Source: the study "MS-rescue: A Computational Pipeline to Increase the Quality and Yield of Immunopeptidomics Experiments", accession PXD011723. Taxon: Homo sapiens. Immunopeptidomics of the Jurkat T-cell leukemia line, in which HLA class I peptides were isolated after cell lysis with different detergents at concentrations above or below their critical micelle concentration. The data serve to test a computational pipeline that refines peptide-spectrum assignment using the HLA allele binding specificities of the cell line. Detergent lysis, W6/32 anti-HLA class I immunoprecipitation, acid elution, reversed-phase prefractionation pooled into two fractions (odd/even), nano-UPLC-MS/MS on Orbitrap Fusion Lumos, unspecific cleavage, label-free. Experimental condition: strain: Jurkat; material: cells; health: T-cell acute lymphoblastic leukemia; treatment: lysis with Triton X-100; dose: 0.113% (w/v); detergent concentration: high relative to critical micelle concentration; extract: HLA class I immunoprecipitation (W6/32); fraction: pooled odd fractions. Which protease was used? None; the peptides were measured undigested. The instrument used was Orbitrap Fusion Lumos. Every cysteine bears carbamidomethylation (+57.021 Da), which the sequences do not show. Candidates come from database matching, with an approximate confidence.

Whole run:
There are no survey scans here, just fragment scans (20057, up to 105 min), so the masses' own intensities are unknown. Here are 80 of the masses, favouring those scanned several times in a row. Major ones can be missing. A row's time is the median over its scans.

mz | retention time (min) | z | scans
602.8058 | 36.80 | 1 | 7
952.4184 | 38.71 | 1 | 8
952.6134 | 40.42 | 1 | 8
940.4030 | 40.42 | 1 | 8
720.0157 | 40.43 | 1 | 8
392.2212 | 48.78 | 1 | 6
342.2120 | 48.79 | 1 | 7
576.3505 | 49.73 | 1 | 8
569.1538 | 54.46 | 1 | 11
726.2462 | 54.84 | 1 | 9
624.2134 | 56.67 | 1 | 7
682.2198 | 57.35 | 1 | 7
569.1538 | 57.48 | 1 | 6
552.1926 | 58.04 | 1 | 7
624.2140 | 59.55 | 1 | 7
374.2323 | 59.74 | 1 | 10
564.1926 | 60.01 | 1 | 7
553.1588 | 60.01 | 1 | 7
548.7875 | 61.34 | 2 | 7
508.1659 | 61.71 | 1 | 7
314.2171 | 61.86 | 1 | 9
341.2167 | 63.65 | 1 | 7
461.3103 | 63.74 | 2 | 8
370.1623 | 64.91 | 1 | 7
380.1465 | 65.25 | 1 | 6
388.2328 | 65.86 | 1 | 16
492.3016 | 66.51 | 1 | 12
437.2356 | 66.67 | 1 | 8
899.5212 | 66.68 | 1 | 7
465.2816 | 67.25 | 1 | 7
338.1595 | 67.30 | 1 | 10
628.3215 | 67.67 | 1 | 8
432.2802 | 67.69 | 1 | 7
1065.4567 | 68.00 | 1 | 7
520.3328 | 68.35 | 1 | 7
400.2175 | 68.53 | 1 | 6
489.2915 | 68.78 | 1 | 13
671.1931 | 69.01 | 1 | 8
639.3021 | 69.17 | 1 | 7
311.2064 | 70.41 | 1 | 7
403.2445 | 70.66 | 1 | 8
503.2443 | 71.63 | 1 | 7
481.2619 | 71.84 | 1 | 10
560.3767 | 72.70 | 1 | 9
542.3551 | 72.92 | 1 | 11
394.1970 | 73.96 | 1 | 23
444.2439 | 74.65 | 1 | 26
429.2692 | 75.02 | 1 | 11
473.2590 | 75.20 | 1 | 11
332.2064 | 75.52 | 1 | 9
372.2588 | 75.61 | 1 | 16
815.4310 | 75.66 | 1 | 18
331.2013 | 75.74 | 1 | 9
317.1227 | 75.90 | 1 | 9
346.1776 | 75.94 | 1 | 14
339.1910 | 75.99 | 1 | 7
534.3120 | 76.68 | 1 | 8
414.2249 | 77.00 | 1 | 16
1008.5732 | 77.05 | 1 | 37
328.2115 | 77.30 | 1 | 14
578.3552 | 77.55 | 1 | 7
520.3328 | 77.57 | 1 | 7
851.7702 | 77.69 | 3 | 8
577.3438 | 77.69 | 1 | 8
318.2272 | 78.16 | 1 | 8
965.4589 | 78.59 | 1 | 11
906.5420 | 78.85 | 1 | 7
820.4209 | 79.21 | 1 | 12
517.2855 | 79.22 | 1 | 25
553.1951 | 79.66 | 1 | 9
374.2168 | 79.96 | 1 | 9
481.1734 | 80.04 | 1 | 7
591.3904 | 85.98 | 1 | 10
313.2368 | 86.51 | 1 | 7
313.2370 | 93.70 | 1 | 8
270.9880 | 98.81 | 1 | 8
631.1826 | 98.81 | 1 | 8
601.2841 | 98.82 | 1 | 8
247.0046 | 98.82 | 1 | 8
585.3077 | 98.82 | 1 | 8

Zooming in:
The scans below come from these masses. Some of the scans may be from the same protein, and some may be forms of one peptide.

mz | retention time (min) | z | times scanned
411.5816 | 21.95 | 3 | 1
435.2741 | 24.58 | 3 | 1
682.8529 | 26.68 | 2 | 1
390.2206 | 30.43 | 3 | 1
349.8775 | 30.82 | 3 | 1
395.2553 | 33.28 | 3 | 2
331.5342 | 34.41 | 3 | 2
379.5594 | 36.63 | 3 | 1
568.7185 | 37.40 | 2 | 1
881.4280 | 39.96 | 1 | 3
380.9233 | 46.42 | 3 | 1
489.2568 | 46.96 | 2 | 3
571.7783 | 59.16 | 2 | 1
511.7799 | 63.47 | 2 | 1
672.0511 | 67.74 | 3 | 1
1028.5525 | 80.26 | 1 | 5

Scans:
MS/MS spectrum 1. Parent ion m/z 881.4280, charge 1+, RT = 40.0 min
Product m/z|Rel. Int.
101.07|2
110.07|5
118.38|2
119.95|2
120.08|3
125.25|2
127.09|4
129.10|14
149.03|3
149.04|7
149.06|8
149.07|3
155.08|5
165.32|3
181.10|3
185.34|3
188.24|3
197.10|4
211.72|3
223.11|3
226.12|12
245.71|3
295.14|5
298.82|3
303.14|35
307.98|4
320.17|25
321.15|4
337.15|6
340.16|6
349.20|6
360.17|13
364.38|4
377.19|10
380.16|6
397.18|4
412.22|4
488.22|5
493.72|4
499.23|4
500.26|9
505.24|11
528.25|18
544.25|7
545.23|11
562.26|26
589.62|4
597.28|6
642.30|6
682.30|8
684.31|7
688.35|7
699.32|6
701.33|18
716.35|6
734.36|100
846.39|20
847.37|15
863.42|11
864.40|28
Best candidate: YRGPANGF
How sure: firm
Source protein: Caprin-1 (CAPRIN1, Q14444)
Annotated peaks:
y2	223.11
y3	337.15
y5	505.24
y6	562.26
b2	320.17
b3	377.19
b7	716.35
y5-17	488.22
y6-17	545.23
y7-17	701.33
b5-17	528.25
b6-17	642.30
b7-17	699.32
a3	349.20
a7	688.35
prec-18	863.42
prec-17	864.40
int GPA	226.12
int GPAN	340.16
imm(F)	120.08

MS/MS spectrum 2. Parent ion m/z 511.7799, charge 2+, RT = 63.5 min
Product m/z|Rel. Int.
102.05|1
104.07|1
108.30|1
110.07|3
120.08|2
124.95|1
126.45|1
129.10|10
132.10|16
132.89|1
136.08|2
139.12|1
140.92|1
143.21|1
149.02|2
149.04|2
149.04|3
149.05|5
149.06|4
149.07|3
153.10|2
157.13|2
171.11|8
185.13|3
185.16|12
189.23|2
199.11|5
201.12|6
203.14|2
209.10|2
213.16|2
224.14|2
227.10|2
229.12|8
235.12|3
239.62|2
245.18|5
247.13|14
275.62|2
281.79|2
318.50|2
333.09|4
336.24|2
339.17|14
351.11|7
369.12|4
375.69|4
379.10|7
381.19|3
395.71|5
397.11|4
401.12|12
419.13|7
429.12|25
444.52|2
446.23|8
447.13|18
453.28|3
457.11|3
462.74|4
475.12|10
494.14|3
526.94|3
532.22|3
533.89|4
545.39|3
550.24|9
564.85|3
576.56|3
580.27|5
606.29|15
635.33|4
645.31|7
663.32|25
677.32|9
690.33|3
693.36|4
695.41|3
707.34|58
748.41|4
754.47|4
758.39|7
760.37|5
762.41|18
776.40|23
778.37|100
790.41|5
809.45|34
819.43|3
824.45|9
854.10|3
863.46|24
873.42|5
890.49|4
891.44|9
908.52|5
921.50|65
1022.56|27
Best candidate: TPEELHAIL
How sure: firm
Source protein: Protein C-ets-2 (ETS2, P15036)
Annotated peaks:
y1	132.10
y2	245.18
y4	453.28
y6	695.41
y7	824.45
y8	921.50
b2	199.11
b6	707.34
b7	778.37
b8^2	446.23
b7-18	760.37
a2	171.11
int PEELH	606.29
int PEELHA	677.32
imm(E)	102.05
imm(H)	110.07

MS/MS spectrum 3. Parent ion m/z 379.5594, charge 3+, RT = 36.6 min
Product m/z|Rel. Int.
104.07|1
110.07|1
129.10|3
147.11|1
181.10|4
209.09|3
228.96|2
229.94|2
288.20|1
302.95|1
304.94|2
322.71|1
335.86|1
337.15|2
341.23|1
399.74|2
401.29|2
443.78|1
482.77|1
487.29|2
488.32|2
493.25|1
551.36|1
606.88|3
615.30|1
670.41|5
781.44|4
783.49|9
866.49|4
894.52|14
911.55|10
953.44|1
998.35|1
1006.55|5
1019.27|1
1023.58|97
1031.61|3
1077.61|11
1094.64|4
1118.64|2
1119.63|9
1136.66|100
Best candidate: (pyro)-QPQRRSLRL
How sure: good
Source protein: Targeting protein for Xklp2 (TPX2, Q9ULW0)
Annotated peaks:
y2	288.20
y3	401.29
y4	488.32
y5^2	322.71
b2	209.09
b3	337.15
b4	493.25
y6-17	783.49
y7-17	911.55
a2	181.10
prec	1136.66

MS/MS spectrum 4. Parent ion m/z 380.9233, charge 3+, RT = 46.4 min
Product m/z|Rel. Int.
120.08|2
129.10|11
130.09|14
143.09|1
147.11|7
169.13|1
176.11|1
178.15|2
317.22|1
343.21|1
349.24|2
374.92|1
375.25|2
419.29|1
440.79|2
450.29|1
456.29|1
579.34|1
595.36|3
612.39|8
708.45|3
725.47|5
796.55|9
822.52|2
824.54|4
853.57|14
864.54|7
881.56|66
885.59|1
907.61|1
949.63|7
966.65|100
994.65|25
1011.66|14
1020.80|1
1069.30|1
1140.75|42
Best candidate: RVSLRLVGLK
How sure: firm
Source protein: Fatty acid synthase (FASN, P49327)
Annotated peaks:
y1	147.11
y3	317.22
y8	885.59
b3	343.21
b4	456.29
b5	612.39
b6	725.47
b7	824.54
b8	881.56
b9	994.65
y1-18	129.10
y1-17	130.09
y9-18	966.65
b2-17^2	120.08
b5-17	595.36
b6-17	708.45
b8-17	864.54
a7	796.55
a8	853.57
prec-18^3	374.92
prec-17^3	375.25
prec	1140.75

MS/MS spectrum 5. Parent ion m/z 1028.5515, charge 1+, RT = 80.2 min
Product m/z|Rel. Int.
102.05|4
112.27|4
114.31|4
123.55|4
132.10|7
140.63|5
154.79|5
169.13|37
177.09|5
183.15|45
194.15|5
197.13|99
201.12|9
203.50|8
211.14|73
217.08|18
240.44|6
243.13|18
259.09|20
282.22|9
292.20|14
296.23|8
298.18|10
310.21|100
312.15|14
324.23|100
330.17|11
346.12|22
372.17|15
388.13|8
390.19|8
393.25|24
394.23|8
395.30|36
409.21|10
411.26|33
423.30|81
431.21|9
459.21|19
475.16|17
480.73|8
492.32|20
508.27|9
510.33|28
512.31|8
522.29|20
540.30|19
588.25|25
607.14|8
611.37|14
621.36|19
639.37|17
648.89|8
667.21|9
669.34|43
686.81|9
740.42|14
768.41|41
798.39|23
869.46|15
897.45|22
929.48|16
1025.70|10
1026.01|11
Best candidate: VPILSEEEL
How sure: firm
Source protein: Caprin-1 (CAPRIN1, Q14444)
Annotated peaks:
y1	132.10
y3	390.19
y8	929.48
b2	197.13
b3	310.21
b4	423.30
b5	510.33
b6	639.37
b7	768.41
b8	897.45
y2-18	243.13
y3-18	372.17
y5-18	588.25
b5-18	492.32
b6-18	621.36
a2	169.13
a3	282.22
a4	395.30
a6	611.37
a7	740.42
a8	869.46
int LSE-18	312.15
int PIL	324.23
int LSE	330.17
int SEE	346.12
int EEE	388.13
int PILS	411.26
int LSEE	459.21
int SEEE	475.16
int PILSE	540.30
int PILSEE	669.34
imm(E)	102.05

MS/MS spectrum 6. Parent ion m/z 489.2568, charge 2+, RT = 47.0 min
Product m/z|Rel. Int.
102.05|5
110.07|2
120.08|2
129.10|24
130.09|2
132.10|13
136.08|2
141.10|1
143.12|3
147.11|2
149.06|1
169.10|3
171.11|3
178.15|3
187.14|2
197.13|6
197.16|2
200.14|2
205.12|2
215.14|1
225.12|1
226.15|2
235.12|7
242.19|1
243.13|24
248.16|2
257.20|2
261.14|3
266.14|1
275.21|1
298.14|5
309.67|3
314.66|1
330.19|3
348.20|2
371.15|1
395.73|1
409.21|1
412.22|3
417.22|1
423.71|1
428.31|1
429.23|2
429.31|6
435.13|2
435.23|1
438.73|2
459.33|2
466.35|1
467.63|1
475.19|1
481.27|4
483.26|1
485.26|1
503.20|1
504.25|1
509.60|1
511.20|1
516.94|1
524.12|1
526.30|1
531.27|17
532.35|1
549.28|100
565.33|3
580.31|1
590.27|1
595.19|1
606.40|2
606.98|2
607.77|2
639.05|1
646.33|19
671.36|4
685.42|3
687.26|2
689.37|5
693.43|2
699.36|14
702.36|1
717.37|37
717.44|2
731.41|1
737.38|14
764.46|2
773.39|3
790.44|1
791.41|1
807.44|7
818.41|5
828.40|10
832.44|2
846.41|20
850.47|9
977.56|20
Best candidate: HPLSNPAEL
How sure: firm
Source protein: Isopentenyl-diphosphate Delta-isomerase 1 (IDI1, Q13907)
Annotated peaks:
y1	132.10
y2	261.14
y4	429.23
b2	235.12
b3	348.20
b4	435.23
b5	549.28
b6	646.33
b7	717.37
b8	846.41
b8^2	423.71
y2-18	243.13
b3-18	330.19
b4-18	417.22
b5-18	531.27
b5-18^2	266.14
b6-18^2	314.66
b7-18	699.36
b8-18	828.40
a7	689.37
a8	818.41
int PA-28	141.10
int PA	169.10
int PAE	298.14
int PLSN	412.22
int PLSNPA	580.31
imm(E)	102.05
imm(H)	110.07

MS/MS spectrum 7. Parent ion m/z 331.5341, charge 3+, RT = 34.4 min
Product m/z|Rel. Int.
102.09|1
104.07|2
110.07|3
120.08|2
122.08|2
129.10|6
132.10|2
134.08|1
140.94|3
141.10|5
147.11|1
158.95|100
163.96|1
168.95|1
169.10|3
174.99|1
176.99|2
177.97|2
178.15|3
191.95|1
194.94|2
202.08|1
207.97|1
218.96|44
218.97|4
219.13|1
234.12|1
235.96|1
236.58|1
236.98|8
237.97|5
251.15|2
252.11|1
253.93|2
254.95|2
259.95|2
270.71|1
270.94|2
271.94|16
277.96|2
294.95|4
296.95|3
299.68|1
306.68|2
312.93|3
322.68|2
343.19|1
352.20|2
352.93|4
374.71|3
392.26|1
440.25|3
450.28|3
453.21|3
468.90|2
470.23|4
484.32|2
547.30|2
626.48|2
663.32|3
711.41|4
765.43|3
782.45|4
Best candidate: IPAKLHNSL
How sure: good
Source protein: Vigilin (HDLBP, Q00341)
Annotated peaks:
y1	132.10
y2	219.13
y4	470.23
y6	711.41
y7	782.45
y8^2	440.25
y4-17	453.21
y7-17	765.43
b4-18	392.26
imm(H)	110.07

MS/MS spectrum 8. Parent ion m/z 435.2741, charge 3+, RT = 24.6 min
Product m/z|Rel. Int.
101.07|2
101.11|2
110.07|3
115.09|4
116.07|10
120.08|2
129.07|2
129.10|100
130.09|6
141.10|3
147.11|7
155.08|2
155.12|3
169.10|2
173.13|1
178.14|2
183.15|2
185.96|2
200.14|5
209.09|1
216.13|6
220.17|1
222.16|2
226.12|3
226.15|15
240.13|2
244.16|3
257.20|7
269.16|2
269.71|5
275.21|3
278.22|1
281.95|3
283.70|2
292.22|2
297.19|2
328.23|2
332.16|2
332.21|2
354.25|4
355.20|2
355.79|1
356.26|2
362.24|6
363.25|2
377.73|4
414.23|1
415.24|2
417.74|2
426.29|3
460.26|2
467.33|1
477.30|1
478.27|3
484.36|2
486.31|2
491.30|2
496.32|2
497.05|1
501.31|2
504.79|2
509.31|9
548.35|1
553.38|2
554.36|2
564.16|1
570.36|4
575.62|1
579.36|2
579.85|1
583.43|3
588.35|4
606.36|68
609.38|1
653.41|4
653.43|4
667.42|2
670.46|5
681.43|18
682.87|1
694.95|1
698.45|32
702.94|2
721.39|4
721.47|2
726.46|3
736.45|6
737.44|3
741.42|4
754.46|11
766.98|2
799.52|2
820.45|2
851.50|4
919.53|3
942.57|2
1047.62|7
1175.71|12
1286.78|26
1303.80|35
Best candidate: KKKVVDPFSKK
How sure: firm
Source protein: Small ribosomal subunit protein eS1 (RPS3A, P61247)
Annotated peaks:
y1	147.11
y2	275.21
y3	362.24
y4	509.31
y5	606.36
y6	721.39
y7	820.45
y8	919.53
y9	1047.62
y10	1175.71
b2	257.20
b2^2	129.10
b4	484.36
b5	583.43
b5^2	292.22
b6	698.45
b8	942.57
b10^2	579.36
y1-17	130.09
y4-18	491.30
y5-18	588.35
y10-17^2	579.85
b4-17	467.33
b5-17^2	283.70
b6-17	681.43
a1	101.11
a6	670.46
int SK	216.13
int PFS	332.16
int KKV	356.26
int PFSK	460.26
imm(F)	120.08

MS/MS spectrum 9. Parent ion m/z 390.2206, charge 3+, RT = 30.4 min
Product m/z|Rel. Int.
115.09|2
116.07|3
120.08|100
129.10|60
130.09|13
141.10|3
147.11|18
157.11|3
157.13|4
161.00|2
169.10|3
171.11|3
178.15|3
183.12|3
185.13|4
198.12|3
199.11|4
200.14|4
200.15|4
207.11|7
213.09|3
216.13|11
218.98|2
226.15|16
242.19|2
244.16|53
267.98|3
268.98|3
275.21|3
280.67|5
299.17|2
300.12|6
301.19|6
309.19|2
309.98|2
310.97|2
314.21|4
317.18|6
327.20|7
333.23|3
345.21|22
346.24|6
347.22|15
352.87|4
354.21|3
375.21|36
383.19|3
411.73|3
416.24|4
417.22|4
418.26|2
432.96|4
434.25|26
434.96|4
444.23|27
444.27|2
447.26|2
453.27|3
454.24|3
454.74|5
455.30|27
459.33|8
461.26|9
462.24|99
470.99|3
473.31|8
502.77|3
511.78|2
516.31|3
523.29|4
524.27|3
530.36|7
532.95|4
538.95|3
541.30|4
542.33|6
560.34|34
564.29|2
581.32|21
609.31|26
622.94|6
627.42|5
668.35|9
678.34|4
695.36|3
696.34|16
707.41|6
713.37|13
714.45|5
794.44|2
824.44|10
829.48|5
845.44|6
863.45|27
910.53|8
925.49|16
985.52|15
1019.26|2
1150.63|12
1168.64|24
Best candidate: RAFSFSKTPK
How sure: firm
Source protein: Protein ECT2 (ECT2, Q9H8V3)
Annotated peaks:
y1	147.11
y2	244.16
y3	345.21
y4	473.31
y5	560.34
y5^2	280.67
y6	707.41
y6^2	354.21
y7	794.44
b3	375.21
b4	462.24
b5	609.31
b6	696.34
b7	824.44
b8	925.49
b9^2	511.78
y1-18	129.10
y1-17	130.09
y2-18	226.15
y3-18	327.20
y4-18	455.30
y5-18	542.33
b4-18	444.23
b6-18	678.34
b8-18^2	454.24
b8-17^2	454.74
b9-18^2	502.77
a2	200.15
a3	347.22
a4	434.25
a5	581.32
a6	668.35
prec	1168.64
int TP-28	171.11
int SK-18	198.12
int TP	199.11
int SK	216.13
int SKT-18	299.17
int SKT	317.18
imm(F)	120.08

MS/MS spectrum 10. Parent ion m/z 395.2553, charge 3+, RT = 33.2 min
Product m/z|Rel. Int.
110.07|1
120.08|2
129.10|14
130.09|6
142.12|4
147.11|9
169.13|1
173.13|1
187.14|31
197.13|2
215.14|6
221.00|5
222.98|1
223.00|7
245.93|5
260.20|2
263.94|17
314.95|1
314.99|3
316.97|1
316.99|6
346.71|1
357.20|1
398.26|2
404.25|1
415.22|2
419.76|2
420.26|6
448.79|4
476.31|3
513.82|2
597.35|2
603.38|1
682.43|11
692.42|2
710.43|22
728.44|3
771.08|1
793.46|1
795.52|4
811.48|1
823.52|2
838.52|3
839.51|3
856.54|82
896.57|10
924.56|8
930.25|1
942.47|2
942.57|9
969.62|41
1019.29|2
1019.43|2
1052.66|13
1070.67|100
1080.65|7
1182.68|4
Best candidate: ITIPRKAGSLK
How sure: firm
Source protein: Centromere protein C (CENPC, Q03188)
Annotated peaks:
y1	147.11
y2	260.20
y4	404.25
y6	603.38
y8	856.54
y9	969.62
y10	1070.67
b2	215.14
b9	924.56
y1-18	129.10
y1-17	130.09
y8-18	838.52
y8-17	839.51
y8-18^2	419.76
y8-17^2	420.26
y9-18^2	476.31
y10-18	1052.66
b2-18	197.13
a2	187.14
a9	896.57
int PRKAGS	597.35

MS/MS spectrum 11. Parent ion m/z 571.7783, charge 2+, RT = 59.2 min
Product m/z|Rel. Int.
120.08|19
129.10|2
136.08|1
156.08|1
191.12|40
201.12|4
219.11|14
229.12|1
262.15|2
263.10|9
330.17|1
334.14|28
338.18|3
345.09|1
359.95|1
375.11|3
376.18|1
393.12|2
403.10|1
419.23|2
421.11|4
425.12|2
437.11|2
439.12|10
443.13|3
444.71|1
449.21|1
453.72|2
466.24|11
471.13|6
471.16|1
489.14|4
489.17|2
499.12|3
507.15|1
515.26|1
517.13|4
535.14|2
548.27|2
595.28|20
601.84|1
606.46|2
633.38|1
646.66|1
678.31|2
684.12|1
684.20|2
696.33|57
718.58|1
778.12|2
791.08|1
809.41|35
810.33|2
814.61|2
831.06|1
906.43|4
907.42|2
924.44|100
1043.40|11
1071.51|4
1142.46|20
Best candidate: AFDLTEQRY
How sure: firm
Source protein: Serine/threonine-protein kinase tousled-like 2 (TLK2, Q86UE8)
Annotated peaks:
y2	338.18
y3	466.24
y4	595.28
y5	696.33
y6	809.41
y7	924.44
y8	1071.51
b2	219.11
b3	334.14
b5	548.27
y3-17	449.21
y7-18	906.43
y7-17	907.42
y7-18^2	453.72
a2	191.12
int DL-28	201.12
int DL	229.12
int FD	263.10
int DLT	330.17
int FDL	376.18
int TEQR	515.26
imm(F)	120.08
imm(Y)	136.08

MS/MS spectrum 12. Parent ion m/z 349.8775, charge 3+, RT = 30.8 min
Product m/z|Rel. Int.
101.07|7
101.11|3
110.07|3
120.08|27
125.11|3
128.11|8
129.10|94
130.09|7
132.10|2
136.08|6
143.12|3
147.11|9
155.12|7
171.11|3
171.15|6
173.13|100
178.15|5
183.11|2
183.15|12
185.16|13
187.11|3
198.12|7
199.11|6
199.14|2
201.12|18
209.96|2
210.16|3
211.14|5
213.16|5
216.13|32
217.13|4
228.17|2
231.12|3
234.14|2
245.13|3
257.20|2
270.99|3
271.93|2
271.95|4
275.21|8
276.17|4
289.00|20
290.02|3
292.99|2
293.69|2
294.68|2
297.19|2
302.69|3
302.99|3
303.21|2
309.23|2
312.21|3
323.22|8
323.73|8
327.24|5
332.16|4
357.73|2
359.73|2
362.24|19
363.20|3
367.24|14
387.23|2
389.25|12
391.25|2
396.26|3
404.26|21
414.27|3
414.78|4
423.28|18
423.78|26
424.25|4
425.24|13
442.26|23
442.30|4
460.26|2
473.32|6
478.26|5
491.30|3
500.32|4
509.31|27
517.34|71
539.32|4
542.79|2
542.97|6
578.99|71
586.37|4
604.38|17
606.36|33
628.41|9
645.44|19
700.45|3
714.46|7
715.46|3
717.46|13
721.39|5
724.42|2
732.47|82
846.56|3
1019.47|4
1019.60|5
Against scan 8, the neutral mass is about 256.19 Da lighter. The peaks in common include that scan's y1, y2, y3, y4, y5 and y6. Shifted by that mass: that scan's b4 to 228.17 (b2 here), b5 to 327.24 (b3 here), b6 to 442.26 (b4 here).
Best candidate: KVVDPFSKK
How sure: firm
Source protein: Small ribosomal subunit protein eS1 (RPS3A, P61247)
Annotated peaks:
y1	147.11
y2	275.21
y3	362.24
y4	509.31
y5	606.36
y6	721.39
b2	228.17
b3	327.24
b4	442.26
b5	539.32
y1-18	129.10
y1-17	130.09
y2-18	257.20
y4-18	491.30
y5-18^2	294.68
b2-18	210.16
b2-17	211.14
b3-18	309.23
b3-18^2	155.12
b4-18	424.25
b4-17	425.24
a1	101.11
a4	414.27
imm(F)	120.08

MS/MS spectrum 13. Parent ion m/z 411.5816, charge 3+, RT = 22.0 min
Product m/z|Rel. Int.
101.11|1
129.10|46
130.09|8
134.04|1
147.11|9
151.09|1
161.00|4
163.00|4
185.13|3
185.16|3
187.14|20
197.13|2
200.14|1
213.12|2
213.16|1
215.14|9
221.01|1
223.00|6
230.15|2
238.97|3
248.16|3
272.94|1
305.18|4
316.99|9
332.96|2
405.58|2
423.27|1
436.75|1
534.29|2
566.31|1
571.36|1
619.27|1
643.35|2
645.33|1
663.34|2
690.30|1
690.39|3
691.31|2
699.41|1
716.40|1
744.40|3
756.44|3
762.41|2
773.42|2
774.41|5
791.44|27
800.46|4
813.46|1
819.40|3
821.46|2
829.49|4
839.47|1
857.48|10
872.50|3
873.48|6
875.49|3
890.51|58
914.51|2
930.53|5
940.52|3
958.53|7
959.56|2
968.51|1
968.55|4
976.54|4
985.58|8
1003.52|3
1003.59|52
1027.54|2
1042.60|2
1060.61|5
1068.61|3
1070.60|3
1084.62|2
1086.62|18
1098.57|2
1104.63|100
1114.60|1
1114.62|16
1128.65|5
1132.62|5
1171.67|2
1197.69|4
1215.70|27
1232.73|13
Best candidate: KTLVTRTQGTK
How sure: firm
Source protein: Small ribosomal subunit protein eS1 (RPS3A, P61247)
Annotated peaks:
y1	147.11
y2	248.16
y3	305.18
y5	534.29
y6	690.39
y7	791.44
y8	890.51
y9	1003.59
y10	1104.63
b2	230.15
b9	985.58
b10	1086.62
y1-18	129.10
y1-17	130.09
y7-18	773.42
y7-17	774.41
y8-18	872.50
y8-17	873.48
y8-18^2	436.75
b2-17	213.12
b9-17	968.55
b10-18	1068.61
a1	101.11
prec-18^3	405.58
prec	1232.73
int LV-28	185.16
int TL-28	187.14
int TL-18	197.13
int LV	213.16
int TL	215.14

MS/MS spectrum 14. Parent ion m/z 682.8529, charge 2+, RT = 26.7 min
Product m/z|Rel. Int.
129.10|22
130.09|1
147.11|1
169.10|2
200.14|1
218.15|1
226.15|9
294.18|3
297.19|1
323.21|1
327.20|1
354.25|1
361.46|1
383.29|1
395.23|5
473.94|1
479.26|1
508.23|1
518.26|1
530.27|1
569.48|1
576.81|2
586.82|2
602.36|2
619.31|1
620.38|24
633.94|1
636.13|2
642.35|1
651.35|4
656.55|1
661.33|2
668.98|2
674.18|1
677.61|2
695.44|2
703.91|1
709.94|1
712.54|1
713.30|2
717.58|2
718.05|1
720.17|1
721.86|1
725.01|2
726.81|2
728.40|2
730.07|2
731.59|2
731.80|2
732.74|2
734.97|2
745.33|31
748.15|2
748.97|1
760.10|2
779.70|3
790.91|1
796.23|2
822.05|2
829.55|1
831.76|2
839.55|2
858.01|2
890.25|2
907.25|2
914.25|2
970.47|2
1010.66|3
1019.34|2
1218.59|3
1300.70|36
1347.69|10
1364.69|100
Best candidate: RTQM(ox)PDPKTFK
How sure: good
Source protein: Zinc finger protein 706 (ZNF706, Q9Y5V0)
Annotated peaks:
y1	147.11
y2	294.18
y3	395.23
y5	620.38
b6	745.33
b8	970.47
b10	1218.59
y1-18	129.10
y1-17	130.09
y5-18	602.36
prec	1364.69
int PKT	327.20

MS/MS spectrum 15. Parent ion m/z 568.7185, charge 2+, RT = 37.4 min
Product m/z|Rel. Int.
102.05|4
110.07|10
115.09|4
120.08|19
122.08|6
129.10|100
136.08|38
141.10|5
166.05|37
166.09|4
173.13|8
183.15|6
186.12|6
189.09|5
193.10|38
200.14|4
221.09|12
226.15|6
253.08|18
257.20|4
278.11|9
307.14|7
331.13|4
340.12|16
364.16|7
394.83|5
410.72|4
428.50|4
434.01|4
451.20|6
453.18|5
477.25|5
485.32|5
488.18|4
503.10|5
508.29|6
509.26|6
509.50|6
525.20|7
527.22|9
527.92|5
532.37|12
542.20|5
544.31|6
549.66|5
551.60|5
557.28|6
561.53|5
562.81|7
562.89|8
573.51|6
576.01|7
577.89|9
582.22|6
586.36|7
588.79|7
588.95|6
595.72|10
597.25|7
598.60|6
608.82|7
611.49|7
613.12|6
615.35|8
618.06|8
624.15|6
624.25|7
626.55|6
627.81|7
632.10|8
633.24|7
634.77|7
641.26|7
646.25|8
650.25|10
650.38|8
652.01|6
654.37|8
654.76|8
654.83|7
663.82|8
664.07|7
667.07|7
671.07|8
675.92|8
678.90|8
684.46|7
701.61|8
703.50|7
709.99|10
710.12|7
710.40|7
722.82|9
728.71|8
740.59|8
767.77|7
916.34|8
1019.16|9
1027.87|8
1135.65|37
Best candidate: GYGGGYGGQSSM(ox)
How sure: firm
Source protein: Heterogeneous nuclear ribonucleoprotein H (HNRNPH1, P31943) (or a close relative)
Annotated peaks:
y1	166.05
y2	253.08
y3	340.12
y5	525.20
y6	582.22
y10	916.34
b2	221.09
b3	278.11
y1-64	102.05
y2-64	189.09
a2	193.10
imm(Y)	136.08

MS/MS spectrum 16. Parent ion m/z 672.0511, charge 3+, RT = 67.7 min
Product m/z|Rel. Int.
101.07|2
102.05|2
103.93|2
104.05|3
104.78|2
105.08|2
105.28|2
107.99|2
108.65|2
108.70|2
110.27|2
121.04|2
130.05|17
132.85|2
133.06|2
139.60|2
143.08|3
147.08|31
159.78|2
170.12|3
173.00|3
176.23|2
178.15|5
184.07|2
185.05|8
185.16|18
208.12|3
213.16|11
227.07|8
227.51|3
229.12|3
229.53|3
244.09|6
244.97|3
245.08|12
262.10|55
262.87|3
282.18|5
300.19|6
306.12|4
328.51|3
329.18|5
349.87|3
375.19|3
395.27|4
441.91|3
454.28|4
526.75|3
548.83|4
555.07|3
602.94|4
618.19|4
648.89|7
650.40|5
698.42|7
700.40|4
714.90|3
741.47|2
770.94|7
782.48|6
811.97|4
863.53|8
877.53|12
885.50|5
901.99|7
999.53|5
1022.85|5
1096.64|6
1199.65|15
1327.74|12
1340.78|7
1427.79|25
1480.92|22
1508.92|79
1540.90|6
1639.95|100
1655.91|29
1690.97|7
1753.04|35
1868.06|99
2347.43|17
Best candidate: LVSIQKSIVSRSPIMIDQ
How sure: good
Source protein: Fibrous sheath-interacting protein 2 (FSIP2, Q5CZC0)
Annotated peaks:
y1	147.08
y2	262.10
y3	375.19
b2	213.16
b3	300.19
b13^2	698.42
b14	1508.92
b15	1639.95
b16	1753.04
b17	1868.06
y1-17	130.05
y2-18	244.09
y2-17	245.08
b3-18	282.18
b4-18	395.27
b15-17^2	811.97
a2	185.16
a14	1480.92
int ID	229.12
int SIQ	329.18
imm(Q)	101.07
imm(M)	104.05

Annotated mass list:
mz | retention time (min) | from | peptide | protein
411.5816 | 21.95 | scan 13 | KTLVTRTQGTK | RPS3A
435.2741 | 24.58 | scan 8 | KKKVVDPFSKK | RPS3A
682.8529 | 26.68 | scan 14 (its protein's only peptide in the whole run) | RTQM(ox)PDPKTFK | ZNF706 (rests on one peptide)
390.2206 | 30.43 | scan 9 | RAFSFSKTPK | ECT2
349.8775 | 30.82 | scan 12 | KVVDPFSKK | RPS3A
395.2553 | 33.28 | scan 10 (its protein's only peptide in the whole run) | ITIPRKAGSLK | CENPC (rests on one peptide)
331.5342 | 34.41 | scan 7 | IPAKLHNSL | HDLBP
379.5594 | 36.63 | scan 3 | (pyro)-QPQRRSLRL | TPX2
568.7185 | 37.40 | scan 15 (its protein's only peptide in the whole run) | GYGGGYGGQSSM(ox) | HNRNPH1 (or a close relative) (rests on one peptide)
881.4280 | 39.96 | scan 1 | YRGPANGF | CAPRIN1
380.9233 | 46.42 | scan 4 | RVSLRLVGLK | FASN
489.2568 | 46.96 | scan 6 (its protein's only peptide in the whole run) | HPLSNPAEL | IDI1 (rests on one peptide)
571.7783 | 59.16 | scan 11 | AFDLTEQRY | TLK2
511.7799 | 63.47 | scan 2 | TPEELHAIL | ETS2
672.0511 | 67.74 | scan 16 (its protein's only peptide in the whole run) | LVSIQKSIVSRSPIMIDQ | FSIP2 (rests on one peptide)
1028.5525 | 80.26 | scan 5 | VPILSEEEL | CAPRIN1

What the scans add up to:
- Scans 1 and 5: 2 peptides of Caprin-1 (CAPRIN1, Q14444). These scans cover residues 175-183 and 625-632 of its 709 residues.
- Scans 8, 12 and 13: 3 peptides of Small ribosomal subunit protein eS1 (RPS3A, P61247). These scans cover residues 18-28 and 46-56 of its 264 residues.